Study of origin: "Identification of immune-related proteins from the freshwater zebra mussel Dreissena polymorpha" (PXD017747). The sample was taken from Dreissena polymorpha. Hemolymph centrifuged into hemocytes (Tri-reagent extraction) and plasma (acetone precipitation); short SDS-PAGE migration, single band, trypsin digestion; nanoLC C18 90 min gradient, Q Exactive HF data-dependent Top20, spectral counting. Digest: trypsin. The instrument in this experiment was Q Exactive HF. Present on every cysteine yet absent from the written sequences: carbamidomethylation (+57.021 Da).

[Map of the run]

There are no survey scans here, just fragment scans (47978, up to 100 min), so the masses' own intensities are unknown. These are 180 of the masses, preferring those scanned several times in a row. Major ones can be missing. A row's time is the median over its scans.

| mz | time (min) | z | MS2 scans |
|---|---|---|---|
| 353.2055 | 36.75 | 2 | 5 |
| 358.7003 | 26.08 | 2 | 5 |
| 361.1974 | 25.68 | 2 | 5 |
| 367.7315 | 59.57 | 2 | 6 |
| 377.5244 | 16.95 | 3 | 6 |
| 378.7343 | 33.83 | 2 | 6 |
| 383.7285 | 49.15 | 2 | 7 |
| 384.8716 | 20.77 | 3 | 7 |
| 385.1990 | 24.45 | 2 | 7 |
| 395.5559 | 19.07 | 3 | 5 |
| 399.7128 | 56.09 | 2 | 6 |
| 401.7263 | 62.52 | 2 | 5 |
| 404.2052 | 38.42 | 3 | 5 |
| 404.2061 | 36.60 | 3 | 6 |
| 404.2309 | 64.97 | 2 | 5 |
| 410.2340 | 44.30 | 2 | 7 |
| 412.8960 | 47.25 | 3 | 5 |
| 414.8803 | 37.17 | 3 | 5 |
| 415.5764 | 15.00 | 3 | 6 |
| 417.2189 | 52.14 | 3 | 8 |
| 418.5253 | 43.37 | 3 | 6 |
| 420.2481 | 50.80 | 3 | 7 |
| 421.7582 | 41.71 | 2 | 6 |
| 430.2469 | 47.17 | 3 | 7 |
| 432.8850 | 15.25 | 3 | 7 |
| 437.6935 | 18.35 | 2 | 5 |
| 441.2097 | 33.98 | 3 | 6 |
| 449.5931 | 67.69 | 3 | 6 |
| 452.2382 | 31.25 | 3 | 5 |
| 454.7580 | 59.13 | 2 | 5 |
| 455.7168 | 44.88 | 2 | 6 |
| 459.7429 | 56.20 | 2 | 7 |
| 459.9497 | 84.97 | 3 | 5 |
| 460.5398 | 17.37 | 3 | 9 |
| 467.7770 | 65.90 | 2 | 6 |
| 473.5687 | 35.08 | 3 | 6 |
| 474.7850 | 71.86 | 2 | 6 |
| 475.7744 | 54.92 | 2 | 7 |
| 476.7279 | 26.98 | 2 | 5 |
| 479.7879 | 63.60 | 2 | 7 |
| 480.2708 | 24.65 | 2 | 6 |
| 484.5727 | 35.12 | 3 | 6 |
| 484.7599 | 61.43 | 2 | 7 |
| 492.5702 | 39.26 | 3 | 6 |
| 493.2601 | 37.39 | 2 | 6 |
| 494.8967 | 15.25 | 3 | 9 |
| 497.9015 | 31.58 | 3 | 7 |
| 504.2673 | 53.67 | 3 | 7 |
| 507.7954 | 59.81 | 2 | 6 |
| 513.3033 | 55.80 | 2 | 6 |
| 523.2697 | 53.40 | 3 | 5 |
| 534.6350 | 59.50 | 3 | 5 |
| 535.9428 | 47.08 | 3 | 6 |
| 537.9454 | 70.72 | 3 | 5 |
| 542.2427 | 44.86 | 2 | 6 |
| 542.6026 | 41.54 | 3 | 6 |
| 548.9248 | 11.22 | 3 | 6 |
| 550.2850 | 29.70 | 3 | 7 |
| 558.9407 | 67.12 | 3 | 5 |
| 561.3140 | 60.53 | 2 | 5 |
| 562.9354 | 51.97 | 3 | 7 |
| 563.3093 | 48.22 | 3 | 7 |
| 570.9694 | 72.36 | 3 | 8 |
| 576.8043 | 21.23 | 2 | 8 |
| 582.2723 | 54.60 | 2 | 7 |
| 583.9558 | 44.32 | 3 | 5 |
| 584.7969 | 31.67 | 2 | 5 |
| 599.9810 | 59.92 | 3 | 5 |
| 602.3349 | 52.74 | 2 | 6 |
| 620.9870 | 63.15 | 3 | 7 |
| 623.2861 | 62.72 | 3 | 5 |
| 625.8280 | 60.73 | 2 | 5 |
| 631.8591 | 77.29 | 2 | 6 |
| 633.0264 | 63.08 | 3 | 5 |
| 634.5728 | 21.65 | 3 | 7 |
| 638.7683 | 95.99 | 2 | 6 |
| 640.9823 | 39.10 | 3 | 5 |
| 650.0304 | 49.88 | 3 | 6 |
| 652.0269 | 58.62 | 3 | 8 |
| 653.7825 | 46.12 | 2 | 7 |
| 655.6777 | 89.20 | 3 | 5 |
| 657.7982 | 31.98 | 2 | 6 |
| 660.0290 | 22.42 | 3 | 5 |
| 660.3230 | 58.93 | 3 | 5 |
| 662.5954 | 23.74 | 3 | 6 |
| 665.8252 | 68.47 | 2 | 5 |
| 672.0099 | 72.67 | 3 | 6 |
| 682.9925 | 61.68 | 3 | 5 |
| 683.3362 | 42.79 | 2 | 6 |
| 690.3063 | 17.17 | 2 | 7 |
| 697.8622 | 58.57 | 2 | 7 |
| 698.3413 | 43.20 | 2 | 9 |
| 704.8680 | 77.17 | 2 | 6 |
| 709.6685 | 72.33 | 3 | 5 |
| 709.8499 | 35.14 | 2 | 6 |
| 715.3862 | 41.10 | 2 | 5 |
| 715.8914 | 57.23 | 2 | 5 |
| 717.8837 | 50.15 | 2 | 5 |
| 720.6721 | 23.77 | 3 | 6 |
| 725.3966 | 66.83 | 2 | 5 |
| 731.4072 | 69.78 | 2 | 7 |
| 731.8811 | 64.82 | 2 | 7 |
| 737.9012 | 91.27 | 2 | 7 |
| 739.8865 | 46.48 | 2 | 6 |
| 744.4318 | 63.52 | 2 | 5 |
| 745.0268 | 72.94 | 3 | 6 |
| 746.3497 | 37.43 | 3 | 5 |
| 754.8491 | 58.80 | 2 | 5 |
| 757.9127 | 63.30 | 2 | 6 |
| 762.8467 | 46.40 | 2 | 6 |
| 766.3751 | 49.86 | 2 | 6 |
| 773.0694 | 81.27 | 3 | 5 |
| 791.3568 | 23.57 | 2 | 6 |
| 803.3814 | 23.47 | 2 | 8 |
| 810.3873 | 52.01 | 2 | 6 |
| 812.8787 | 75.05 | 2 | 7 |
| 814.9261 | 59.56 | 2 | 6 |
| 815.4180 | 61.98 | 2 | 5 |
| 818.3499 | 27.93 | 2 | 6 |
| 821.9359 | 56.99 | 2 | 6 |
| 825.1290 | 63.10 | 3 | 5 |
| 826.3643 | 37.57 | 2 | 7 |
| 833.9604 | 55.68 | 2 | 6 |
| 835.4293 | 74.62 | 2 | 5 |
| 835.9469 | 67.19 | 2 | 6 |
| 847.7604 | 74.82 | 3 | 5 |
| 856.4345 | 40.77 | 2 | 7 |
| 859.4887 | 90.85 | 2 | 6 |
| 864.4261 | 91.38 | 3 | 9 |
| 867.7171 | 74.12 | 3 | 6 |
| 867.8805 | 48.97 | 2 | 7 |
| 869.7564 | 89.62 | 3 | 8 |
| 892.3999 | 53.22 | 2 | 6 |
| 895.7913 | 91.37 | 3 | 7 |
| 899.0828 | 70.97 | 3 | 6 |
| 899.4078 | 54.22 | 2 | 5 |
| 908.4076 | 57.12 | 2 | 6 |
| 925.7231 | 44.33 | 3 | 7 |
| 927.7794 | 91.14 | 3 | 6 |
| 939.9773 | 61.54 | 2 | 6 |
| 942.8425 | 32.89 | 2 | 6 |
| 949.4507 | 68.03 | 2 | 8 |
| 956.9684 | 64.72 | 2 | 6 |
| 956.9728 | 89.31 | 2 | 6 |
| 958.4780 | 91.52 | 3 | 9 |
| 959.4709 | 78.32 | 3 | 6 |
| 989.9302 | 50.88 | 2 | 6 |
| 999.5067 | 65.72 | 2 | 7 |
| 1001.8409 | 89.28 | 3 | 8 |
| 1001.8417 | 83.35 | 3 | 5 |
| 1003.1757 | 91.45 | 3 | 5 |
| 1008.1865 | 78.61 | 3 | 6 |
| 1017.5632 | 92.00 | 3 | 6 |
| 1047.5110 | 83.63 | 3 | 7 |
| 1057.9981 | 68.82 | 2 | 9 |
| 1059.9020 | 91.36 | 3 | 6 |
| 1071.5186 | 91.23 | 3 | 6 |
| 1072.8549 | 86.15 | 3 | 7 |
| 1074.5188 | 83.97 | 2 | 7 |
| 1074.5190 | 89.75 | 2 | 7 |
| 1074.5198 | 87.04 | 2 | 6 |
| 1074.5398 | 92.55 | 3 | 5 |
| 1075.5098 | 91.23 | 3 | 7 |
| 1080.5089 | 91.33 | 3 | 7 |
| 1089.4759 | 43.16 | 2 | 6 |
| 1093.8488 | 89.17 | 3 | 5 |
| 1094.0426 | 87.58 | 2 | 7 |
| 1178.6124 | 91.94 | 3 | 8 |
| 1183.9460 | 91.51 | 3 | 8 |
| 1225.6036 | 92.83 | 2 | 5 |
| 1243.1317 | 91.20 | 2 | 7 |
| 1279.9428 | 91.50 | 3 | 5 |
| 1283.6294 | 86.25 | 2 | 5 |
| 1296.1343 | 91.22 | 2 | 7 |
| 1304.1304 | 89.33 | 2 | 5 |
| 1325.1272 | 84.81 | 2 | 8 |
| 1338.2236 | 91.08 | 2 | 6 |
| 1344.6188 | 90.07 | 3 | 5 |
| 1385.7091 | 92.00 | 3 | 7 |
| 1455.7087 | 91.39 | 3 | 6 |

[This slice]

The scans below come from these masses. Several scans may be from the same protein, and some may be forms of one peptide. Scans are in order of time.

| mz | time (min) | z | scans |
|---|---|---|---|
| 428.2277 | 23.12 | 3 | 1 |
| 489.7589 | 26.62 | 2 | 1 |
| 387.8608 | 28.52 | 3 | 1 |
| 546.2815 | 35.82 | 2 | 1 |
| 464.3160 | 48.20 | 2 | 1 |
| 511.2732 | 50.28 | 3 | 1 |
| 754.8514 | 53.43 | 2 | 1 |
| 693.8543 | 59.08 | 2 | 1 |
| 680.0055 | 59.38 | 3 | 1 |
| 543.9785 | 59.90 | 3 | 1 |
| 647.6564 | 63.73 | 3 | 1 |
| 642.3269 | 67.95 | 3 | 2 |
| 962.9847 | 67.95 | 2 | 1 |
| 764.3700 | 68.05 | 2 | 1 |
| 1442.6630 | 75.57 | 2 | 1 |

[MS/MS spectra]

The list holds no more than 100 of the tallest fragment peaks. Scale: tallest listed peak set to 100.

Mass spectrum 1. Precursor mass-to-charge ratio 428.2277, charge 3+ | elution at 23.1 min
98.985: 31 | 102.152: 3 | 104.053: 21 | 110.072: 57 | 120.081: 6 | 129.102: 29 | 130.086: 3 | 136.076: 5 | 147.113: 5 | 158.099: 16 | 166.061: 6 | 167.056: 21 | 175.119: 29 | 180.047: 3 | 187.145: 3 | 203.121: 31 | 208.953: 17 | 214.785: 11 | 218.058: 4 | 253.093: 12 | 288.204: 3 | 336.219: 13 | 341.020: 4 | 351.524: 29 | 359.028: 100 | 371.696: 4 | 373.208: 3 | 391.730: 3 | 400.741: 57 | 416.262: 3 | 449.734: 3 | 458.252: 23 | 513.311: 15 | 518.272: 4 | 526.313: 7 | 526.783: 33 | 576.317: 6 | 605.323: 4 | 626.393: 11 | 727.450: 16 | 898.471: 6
Leading candidate: MVHDERVQLR, 0.99
Annotation:
immonium H: 110.072
y6++: 400.741
y8++: 526.783
a2+: 203.121
y8+++: 351.524
y1+: 175.119
y7++: 458.252
immonium M: 104.053
y5++: 336.219
internal HD: 253.093
y9++: 576.317
y7-NH3+: 898.471
y8-NH3++: 518.272
y2+: 288.204
y3+: 416.262

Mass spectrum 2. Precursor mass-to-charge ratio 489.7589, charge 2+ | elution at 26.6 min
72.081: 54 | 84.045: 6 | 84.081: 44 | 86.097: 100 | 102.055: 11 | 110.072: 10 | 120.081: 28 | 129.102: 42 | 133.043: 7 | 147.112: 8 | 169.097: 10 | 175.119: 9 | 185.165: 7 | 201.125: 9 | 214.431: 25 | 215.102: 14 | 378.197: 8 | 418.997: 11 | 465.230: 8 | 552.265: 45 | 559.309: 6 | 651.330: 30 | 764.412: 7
Leading candidate: VDIVSSSGSK, 0.99
Annotation:
immonium L/I: 86.097
immonium V: 72.081
y6+: 552.265
immonium K-NH3: 84.081
y1-H2O+: 129.102
y7+: 651.330
b2+: 215.102
y5+: 465.230
y1+: 147.112
y4+: 378.197
y8+: 764.412

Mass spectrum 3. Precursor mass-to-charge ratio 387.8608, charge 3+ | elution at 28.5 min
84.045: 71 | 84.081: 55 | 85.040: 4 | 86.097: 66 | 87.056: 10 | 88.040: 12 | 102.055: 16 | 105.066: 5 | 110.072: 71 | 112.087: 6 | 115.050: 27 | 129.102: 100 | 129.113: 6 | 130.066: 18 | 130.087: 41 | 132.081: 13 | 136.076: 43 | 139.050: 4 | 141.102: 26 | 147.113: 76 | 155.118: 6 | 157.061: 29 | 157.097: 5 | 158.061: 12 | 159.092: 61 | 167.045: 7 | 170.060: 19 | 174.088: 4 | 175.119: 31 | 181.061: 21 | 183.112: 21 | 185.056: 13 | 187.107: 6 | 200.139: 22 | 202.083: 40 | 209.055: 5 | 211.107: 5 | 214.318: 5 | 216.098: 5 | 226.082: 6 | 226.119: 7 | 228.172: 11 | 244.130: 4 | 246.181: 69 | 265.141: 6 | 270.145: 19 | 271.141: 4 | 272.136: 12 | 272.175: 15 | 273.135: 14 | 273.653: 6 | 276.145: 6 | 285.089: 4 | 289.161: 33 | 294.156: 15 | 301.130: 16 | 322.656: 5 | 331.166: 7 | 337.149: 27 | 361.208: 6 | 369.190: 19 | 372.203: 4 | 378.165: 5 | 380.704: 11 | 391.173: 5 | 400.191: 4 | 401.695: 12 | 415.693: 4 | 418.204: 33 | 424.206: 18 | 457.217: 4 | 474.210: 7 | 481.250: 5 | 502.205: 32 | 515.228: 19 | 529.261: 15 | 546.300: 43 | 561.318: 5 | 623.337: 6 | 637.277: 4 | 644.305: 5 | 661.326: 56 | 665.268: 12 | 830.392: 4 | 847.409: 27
Leading candidate: SNIWDKENR, 0.99
Annotation:
immonium E-H2O: 84.045
immonium L/I: 86.097
immonium W: 159.092
y5+: 661.326
immonium K-NH3: 84.081
y4+: 546.300
b2+: 202.083
y3+: 418.204
y2+: 289.161
y1+: 175.119
y6+: 847.409
y6++: 424.206
immonium E: 102.055
y8-NH3++: 529.261
b2-NH3+: 185.056
y2-NH3+: 272.136
immonium D: 88.040
immonium N: 87.056
y5++: 331.166
y4++: 273.653
immonium R-NH3: 112.087
y4-NH3++: 265.141
immonium R: 129.113
y5-NH3+: 644.305
y5-NH3++: 322.656
y6-NH3++: 415.693
y3-H2O+: 400.191
a2+: 174.088

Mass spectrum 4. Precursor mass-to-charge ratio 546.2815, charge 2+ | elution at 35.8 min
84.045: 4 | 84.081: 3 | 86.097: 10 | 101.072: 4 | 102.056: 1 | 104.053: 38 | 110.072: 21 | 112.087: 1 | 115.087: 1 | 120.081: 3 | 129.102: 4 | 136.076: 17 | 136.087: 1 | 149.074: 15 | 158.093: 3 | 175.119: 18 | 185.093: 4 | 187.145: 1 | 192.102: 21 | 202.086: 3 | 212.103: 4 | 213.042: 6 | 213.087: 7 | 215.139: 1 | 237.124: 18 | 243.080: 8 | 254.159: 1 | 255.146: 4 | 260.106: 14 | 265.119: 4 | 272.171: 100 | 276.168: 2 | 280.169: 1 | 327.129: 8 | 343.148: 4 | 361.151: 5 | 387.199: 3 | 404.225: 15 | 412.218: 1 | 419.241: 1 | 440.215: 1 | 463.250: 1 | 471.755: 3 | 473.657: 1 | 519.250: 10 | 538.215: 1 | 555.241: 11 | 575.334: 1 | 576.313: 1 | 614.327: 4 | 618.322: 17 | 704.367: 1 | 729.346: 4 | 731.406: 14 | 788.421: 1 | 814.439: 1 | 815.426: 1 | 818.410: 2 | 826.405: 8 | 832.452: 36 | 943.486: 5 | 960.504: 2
Leading candidate: MQTLVDQTR, 0.99
Annotation:
immonium M: 104.053
y7+: 832.452
y1+: 175.119
y5+: 618.322
y3+: 404.225
b2+: 260.106
y6+: 731.406
y4+: 519.250
immonium L/I: 86.097
b2-NH3+: 243.080
b3+: 361.151
y8-NH3+: 943.486
immonium Q-NH3: 84.045
immonium Q: 101.072
b3-H2O+: 343.148
y8-H2O++: 471.755
y1-NH3+: 158.093
y3-NH3+: 387.199
y2+: 276.168
y8+: 960.504
internal TL-CO: 187.145
immonium R-NH3: 112.087
y7-H2O+: 814.439
internal TL: 215.139
y7-NH3+: 815.426

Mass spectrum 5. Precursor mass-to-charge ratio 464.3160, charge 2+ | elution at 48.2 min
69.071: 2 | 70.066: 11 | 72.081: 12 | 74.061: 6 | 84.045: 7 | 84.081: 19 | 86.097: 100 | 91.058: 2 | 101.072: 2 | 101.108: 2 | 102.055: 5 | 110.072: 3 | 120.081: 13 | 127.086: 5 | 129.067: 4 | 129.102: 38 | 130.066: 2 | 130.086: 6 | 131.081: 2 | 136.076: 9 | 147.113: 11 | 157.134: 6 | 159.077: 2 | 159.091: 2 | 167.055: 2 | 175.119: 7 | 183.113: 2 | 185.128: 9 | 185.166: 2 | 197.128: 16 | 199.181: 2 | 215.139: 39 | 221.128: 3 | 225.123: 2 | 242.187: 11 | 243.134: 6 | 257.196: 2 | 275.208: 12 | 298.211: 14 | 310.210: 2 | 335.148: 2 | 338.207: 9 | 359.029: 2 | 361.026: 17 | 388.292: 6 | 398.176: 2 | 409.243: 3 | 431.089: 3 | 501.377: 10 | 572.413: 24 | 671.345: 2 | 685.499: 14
Leading candidate: EIIALLKK, 0.99
Annotation:
immonium L/I: 86.097
a2+: 215.139
y1-H2O+: 129.102
y5+: 572.413
immonium K-NH3: 84.081
internal IIA: 298.211
y6+: 685.499
y2+: 275.208
y1+: 147.113
internal LK: 242.187
y4+: 501.377
internal IA: 185.128
b3-H2O+: 338.207
immonium E-H2O: 84.045
b2+: 243.134
internal IA-CO: 157.134
y3+: 388.292
y1-NH3+: 130.086
a1+: 102.055
b4-H2O+: 409.243
b2-H2O+: 225.123
y2-H2O+: 257.196
immonium K: 101.108

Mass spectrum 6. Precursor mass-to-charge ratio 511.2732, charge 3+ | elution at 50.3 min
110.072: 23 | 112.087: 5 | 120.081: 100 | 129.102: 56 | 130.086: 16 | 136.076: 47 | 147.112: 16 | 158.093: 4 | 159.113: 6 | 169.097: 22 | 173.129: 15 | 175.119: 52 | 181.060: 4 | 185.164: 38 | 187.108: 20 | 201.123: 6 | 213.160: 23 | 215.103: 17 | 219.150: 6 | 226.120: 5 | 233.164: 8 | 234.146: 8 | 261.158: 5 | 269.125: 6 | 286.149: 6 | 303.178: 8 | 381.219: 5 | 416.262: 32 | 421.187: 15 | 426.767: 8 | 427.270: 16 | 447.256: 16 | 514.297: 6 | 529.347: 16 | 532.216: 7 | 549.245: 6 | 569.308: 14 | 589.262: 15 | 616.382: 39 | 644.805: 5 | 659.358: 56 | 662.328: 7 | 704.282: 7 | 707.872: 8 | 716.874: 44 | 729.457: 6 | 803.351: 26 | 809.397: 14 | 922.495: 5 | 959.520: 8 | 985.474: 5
Leading candidate: VDTTRDDISLLQR, 0.99
Annotation:
y11++: 659.358
y1+: 175.119
y12++: 716.874
y5+: 616.382
y3+: 416.262
b7+: 803.351
a2+: 187.108
b2+: 215.103
y4+: 529.347
y12-H2O++: 707.872
y2+: 303.178
y8+: 959.520
y2-NH3+: 286.149
y6+: 729.457
immonium R-NH3: 112.087
y1-NH3+: 158.093

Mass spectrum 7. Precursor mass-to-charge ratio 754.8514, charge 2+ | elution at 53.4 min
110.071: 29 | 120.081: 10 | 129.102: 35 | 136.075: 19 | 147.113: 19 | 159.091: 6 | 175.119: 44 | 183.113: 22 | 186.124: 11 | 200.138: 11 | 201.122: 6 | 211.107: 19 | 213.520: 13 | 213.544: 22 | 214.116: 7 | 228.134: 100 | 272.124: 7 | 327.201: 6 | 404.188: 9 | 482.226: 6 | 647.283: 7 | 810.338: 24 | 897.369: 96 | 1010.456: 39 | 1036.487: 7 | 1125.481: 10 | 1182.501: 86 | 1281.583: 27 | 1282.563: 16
Leading candidate: LNVGDISYNENDR, 0.99
Annotation:
b2+: 228.134
y7+: 897.369
y10+: 1182.501
y1+: 175.119
y8+: 1010.456
y11+: 1281.583
y6+: 810.338
internal IS-H2O: 183.113
immonium Y: 136.075
b2-NH3+: 211.107
a2+: 200.138
y9+: 1125.481
y3+: 404.188
internal VGD: 272.124
b3+: 327.201
internal IS: 201.122
b5-NH3+: 482.226

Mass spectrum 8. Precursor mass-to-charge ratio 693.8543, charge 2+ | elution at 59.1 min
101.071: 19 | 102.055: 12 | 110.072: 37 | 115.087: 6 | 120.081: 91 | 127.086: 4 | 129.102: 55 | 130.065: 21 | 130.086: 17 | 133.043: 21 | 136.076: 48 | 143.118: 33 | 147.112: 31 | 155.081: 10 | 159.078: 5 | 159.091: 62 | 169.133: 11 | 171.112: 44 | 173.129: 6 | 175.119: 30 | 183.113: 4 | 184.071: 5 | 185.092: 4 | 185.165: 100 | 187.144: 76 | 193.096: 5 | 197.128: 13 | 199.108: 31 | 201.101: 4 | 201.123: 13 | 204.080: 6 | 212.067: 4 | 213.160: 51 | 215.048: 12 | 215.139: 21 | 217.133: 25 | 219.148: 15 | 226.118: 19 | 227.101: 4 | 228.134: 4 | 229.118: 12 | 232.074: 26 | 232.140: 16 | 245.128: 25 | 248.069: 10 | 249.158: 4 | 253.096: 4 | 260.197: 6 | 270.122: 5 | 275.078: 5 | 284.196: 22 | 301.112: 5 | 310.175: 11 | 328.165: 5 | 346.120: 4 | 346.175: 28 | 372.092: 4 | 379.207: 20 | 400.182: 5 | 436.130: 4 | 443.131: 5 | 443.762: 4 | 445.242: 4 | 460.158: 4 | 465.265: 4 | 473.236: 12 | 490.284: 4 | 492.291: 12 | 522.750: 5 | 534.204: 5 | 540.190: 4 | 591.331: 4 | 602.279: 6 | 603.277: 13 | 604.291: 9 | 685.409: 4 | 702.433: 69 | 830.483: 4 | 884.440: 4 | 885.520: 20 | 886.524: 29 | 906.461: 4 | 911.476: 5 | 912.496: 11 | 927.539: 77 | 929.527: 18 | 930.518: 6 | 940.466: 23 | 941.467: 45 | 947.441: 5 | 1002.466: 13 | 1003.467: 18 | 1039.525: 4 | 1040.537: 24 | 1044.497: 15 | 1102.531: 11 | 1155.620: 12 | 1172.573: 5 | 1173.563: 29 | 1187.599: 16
Leading candidate: ACNNPQPLLFGR, 0.99
Annotation:
immonium F: 120.081
y8+: 927.539
y6+: 702.433
y1+: 175.119
b2+: 232.074
immonium C(cam): 133.043
y3+: 379.207
immonium Q: 101.071
y2+: 232.140
y10+: 1155.620
y4+: 492.291
a2+: 204.080
b4-NH3+: 443.131
b4+: 460.158
b3+: 346.120
y7+: 830.483
b5-NH3+: 540.190
y6-NH3+: 685.409

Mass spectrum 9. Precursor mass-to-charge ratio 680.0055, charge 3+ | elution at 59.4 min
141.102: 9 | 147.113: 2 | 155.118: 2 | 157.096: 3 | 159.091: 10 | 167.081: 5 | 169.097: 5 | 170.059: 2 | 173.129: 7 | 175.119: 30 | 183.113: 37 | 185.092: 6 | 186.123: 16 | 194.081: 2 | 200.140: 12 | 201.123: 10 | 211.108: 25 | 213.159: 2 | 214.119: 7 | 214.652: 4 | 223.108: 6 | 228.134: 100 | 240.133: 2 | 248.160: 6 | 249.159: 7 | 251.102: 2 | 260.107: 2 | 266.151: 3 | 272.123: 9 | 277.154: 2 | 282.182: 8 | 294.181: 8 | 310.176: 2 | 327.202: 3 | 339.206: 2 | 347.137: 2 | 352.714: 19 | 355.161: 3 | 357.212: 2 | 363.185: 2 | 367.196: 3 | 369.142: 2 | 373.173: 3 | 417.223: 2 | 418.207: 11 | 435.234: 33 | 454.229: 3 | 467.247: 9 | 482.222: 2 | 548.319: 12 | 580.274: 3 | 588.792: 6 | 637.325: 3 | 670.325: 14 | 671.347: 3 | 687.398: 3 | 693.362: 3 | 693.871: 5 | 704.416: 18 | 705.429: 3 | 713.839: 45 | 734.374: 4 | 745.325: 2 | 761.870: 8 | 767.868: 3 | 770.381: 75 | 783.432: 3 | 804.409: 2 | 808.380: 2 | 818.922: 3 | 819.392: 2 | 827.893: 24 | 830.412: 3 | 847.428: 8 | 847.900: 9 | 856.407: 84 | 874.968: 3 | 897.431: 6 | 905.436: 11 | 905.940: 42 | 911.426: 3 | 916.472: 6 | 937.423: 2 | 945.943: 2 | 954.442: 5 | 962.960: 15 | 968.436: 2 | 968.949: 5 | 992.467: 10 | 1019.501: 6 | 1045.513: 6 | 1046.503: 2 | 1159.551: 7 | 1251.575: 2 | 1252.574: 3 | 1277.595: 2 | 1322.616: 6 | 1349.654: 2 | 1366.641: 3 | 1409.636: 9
Relative to scan 7, this peptide measures about 529.31 Da heavier. The peaks in common include that scan's b2+, b3+ and y1+.
Leading candidate: LNVGDISYNENDRIPYR, 0.99
Annotation:
b2+: 228.134
y14++: 856.407
y12++: 770.381
y11++: 713.839
y15++: 905.940
internal IS-H2O: 183.113
y3+: 435.234
y1+: 175.119
b2-NH3+: 211.108
y13++: 827.893
y5++: 352.714
y5+: 704.416
internal NV-CO: 186.123
y16++: 962.960
y10++: 670.325
y4+: 548.319
a2+: 200.140
y3-NH3+: 418.207
internal IS: 201.123
internal VGD: 272.123
y11-NH3+: 1409.636
y7++: 467.247
y12-NH3++: 761.870
internal IS-CO: 173.129
y9-NH3+: 1159.551
internal NV: 214.119
internal SY-CO: 223.108
y15-NH3++: 897.431
y9++: 588.792
y10-NH3+: 1322.616
y8-NH3+: 1045.513
prec++: 1019.501
y16-NH3++: 954.442
b4-NH3+: 367.196
y5-NH3+: 687.398
b3+: 327.202
y4-NH3++: 266.151
internal GDIS: 373.173
y9-NH3++: 580.274
internal VG: 157.096
y3-H2O+: 417.223
b5-NH3+: 482.222
internal SY: 251.102
b3-NH3+: 310.176

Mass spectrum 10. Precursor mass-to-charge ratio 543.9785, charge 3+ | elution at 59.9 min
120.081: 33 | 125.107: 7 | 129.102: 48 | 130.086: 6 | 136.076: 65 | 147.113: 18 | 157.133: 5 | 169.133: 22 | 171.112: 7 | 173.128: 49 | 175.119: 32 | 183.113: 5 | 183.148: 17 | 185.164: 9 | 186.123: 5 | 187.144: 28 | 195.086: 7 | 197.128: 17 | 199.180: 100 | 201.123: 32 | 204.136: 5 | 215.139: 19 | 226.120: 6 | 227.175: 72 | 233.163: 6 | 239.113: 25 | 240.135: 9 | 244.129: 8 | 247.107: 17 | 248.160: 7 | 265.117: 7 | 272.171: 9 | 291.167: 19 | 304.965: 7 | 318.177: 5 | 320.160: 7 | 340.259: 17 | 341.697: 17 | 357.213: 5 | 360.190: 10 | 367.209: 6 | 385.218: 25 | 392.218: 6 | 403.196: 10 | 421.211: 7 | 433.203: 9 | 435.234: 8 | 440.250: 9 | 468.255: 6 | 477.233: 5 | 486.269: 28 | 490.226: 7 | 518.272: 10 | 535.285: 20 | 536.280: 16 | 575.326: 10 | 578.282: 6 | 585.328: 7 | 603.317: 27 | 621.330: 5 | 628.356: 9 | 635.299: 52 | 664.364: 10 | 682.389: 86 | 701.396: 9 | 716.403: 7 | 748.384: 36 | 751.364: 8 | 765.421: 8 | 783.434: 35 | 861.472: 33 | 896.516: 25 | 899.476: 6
Leading candidate: LSGVYTIITPVTHTK, 0.99
Annotation:
y6+: 682.389
immonium Y: 136.076
a2+: 173.128
y1-H2O+: 129.102
y7+: 783.434
b2+: 201.123
y4+: 486.269
b6-H2O+: 603.317
y8+: 896.516
y3+: 385.218
y1+: 147.113
y6++: 341.697
internal PVTHT: 536.280
y8-NH3++: 440.250
y11-H2O++: 628.356
b3-H2O+: 240.135
internal PVTH: 435.234
y7-H2O+: 765.421
internal SGV: 244.129
y5+: 585.328
b7-H2O+: 716.403
internal GVY: 320.160
y2+: 248.160
internal GVYT: 421.211
y3-H2O+: 367.209
y4-H2O+: 468.255
y7++: 392.218
internal SGV-H2O: 226.120
y1-NH3+: 130.086
b4+: 357.213
b6+: 621.330
b2-H2O+: 183.113

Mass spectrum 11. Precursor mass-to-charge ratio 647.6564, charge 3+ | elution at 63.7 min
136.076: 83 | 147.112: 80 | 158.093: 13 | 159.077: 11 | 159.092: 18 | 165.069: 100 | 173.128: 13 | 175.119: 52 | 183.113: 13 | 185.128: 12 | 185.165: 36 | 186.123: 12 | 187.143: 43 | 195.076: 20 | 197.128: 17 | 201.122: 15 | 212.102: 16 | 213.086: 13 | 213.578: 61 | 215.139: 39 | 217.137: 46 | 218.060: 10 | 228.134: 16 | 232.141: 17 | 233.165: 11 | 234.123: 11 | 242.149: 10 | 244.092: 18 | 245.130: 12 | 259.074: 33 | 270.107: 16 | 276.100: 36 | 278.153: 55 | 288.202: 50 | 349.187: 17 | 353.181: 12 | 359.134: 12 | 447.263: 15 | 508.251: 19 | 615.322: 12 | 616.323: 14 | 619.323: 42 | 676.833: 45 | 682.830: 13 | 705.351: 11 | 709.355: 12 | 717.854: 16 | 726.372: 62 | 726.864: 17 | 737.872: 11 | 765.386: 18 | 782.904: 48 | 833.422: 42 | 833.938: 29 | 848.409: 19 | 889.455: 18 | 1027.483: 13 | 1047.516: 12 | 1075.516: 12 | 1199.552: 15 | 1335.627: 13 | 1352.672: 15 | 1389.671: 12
Leading candidate: M[Oxidation]QTLVDQTRFELNAMK, 0.99
Annotation:
y1+: 147.112
y12++: 726.372
y2+: 278.153
y13++: 782.904
y11++: 676.833
y14++: 833.422
y10++: 619.323
b2+: 276.100
b2-NH3+: 259.074
y3+: 349.187
y12-NH3++: 717.854
b2-CH4SO+: 212.102
y11+: 1352.672
y11-NH3+: 1335.627
y6++: 353.181
b3-H2O+: 359.134
y6+: 705.351

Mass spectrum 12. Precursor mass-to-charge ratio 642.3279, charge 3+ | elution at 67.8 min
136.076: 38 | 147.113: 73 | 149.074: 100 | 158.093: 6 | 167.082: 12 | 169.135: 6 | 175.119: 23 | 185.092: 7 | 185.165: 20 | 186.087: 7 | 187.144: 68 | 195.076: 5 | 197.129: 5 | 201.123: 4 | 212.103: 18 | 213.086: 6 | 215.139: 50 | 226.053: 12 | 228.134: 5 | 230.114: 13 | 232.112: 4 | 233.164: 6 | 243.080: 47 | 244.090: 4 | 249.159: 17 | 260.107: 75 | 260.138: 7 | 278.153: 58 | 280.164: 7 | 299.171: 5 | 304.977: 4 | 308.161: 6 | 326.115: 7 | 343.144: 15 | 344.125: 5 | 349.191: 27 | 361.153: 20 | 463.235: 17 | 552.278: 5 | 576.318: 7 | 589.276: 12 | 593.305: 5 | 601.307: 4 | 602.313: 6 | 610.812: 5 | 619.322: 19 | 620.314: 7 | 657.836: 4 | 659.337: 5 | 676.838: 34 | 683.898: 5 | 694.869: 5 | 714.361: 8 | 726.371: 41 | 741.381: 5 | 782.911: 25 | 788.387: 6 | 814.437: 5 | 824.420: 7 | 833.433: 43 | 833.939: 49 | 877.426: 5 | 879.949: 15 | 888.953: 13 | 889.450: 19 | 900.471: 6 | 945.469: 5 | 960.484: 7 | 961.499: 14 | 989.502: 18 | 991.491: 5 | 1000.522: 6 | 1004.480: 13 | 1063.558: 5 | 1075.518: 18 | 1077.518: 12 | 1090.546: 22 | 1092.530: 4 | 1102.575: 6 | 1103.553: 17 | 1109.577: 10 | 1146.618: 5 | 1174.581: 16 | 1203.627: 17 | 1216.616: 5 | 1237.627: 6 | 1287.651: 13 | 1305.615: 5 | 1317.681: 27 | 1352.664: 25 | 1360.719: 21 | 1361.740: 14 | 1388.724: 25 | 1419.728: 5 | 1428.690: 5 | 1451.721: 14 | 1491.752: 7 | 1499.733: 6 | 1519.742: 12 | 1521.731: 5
Against scan 11, the neutral mass is about 15.99 Da lighter. Shared peaks include that scan's y2+, y3+, y10++, y11+, y11++, y12++, y13++ and y14++. Shifted by that mass: scan 11's b2+ to 260.107.
Leading candidate: MQTLVDQTRFELNAMK, 0.99
Annotation:
b2+: 260.107
y1+: 147.113
y2+: 278.153
y14++ 13C: 833.939
b2-NH3+: 243.080
y14++: 833.433
y12++: 726.371
y11++: 676.838
y3+: 349.191
y13++: 782.911
y11+: 1352.664
b3+: 361.153
y15-NH3++ 13C: 889.450
y10++: 619.322
y4+: 463.235
b3-H2O+: 343.144
y12+: 1451.721
y15-NH3++: 888.953
y9+: 1109.577
y5+: 576.318
b14++: 824.420
y10+: 1237.627
internal LNA: 299.171
b3-NH3+: 344.125
b10++: 610.812
y8-NH3+: 991.491
a2+: 232.112

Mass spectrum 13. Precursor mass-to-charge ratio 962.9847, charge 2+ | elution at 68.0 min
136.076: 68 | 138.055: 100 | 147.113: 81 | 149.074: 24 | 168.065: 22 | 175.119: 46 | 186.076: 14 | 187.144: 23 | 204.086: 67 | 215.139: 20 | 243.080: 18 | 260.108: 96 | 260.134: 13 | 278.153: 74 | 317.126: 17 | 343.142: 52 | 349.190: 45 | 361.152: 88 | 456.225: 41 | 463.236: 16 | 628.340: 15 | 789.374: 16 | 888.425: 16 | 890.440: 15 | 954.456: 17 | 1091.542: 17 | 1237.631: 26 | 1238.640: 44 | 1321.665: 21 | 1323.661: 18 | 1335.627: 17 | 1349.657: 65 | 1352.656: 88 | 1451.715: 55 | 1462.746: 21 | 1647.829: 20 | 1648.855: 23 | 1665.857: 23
Same neutral mass as scan 12, in a different charge state and at about the same time. Shared peaks include scan 12's b3+, y1+, y2+, y3+, y4+, y10+, y11+ and y12+.
Leading candidate: MQTLVDQTRFELNAMK, 0.99
Annotation:
b2+: 260.108
b3+: 361.152
y11+: 1352.656
y1+: 147.113
y2+: 278.153
b11+: 1349.657
y12+: 1451.715
b3-H2O+: 343.142
y3+: 349.190
b4-H2O+: 456.225
y10+: 1237.631
y14-NH3+: 1648.855
internal TL-CO: 187.144
y14+: 1665.857
b12+: 1462.746
a11+: 1321.665
internal TL: 215.139
b14+: 1647.829
b2-NH3+: 243.080
internal NAM: 317.126
prec-NH3++: 954.456
y11-NH3+: 1335.627
y4+: 463.236

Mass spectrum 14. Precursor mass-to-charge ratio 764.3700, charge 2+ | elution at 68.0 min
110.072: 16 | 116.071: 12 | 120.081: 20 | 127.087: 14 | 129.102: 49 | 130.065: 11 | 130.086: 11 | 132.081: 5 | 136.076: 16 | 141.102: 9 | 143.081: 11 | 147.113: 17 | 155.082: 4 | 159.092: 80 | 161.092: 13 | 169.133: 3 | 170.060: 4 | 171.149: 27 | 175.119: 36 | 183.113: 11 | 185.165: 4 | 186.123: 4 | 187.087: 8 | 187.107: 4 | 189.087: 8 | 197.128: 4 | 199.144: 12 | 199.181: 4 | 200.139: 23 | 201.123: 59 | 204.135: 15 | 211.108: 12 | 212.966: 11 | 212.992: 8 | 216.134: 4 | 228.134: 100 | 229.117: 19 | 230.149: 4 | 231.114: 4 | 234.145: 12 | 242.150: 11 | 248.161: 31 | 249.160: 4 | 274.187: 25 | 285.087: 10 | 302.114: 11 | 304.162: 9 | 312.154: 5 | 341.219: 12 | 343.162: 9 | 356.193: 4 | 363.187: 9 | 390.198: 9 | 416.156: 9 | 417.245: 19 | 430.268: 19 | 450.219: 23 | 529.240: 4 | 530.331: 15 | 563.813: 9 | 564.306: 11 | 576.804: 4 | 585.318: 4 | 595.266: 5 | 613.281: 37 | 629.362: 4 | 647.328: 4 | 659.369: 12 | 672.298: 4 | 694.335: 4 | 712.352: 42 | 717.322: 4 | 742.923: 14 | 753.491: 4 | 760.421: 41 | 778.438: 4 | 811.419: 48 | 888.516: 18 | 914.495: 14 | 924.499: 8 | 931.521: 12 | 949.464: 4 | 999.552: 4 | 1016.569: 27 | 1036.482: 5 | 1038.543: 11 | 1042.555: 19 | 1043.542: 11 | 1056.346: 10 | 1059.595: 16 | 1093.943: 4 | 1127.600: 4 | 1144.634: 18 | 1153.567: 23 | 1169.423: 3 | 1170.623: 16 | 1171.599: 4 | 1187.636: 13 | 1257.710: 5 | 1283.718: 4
Leading candidate: STWDNIVVYSDTK, 0.99
Annotation:
immonium W: 159.092
y1-H2O+: 129.102
y7+: 811.419
y6+: 712.352
y5+: 613.281
y2+: 248.161
y4+: 450.219
y10+: 1153.567
y1+: 147.113
immonium Y: 136.076
a2+: 161.092
y9+: 1038.543
y1-NH3+: 130.086
internal WDN: 416.156
y3+: 363.187
internal DNI: 343.162
y8+: 924.499
b2+: 189.087
y5-H2O+: 595.266
b6+: 717.322
internal WDNI: 529.240
y2-H2O+: 230.149
y6-H2O+: 694.335

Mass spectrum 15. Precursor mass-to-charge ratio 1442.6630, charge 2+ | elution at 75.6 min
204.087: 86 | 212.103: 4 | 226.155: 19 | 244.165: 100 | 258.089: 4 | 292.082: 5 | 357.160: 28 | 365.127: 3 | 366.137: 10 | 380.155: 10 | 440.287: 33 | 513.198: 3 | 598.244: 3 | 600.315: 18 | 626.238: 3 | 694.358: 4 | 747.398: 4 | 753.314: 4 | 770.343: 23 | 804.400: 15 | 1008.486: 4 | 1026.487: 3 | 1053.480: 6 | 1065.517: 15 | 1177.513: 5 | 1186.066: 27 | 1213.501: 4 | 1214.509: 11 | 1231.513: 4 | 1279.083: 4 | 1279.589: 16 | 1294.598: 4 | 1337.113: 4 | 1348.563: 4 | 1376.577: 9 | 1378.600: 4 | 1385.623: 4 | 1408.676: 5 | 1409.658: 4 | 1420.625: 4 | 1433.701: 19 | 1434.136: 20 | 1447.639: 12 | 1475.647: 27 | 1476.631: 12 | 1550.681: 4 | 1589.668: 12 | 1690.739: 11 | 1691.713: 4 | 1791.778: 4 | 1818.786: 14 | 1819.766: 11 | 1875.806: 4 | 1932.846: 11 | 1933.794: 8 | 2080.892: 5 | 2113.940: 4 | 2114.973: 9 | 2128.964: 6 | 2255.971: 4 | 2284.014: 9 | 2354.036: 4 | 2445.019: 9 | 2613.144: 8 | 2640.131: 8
Leading candidate: no peptide assigned

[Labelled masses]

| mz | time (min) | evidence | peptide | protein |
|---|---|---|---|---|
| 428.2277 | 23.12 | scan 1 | MVHDERVQLR | C1q domain-containing protein (A0A9D4BH43) |
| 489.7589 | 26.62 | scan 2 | VDIVSSSGSK | Fibrinogen C-terminal domain-containing protein (A0A9D4IGM4) |
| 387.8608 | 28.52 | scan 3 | SNIWDKENR | C1q domain-containing protein (A0A9D4BH43) |
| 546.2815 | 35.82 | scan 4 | MQTLVDQTR | C1q domain-containing protein (A0A9D4BH43) |
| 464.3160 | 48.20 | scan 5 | EIIALLKK | DJ-1/PfpI domain-containing protein (A0A9D4DUK1) |
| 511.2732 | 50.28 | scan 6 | VDTTRDDISLLQR | Fibrinogen C-terminal domain-containing protein (A0A9D4IGM4) |
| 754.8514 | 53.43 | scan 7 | LNVGDISYNENDR | C1q domain-containing protein (A0A9D4BH43) |
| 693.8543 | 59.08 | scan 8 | ACNNPQPLLFGR | Fibrinogen C-terminal domain-containing protein (A0A9D4IGM4) |
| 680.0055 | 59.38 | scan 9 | LNVGDISYNENDRIPYR | C1q domain-containing protein (A0A9D4BH43) |
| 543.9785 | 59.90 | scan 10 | LSGVYTIITPVTHTK | Fibrinogen C-terminal domain-containing protein (A0A9D4IGM4) |
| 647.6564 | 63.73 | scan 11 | M[Oxidation]QTLVDQTRFELNAMK | C1q domain-containing protein (A0A9D4BH43) |
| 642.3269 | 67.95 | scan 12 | MQTLVDQTRFELNAMK | C1q domain-containing protein (A0A9D4BH43) |
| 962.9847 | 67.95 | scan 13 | MQTLVDQTRFELNAMK | C1q domain-containing protein (A0A9D4BH43) |
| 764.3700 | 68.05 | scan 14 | STWDNIVVYSDTK | C1q domain-containing protein (A0A9D4BH43) |
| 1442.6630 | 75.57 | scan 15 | unknown | - |

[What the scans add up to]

- Scans 1, 3, 4, 7, 9, 11, 12, 13 and 14: 7 peptides of C1q domain-containing protein (DPMN_192722, A0A9D4BH43). These scans cover residues 64-73, 90-105, 119-135, 188-196 and 217-229 of its 242 residues.
- Scans 2, 6, 8 and 10: 4 peptides of Fibrinogen C-terminal domain-containing protein (DPMN_173084, A0A9D4IGM4). These scans cover residues 239-251, 280-291, 324-338 and 403-412 of its 528 residues.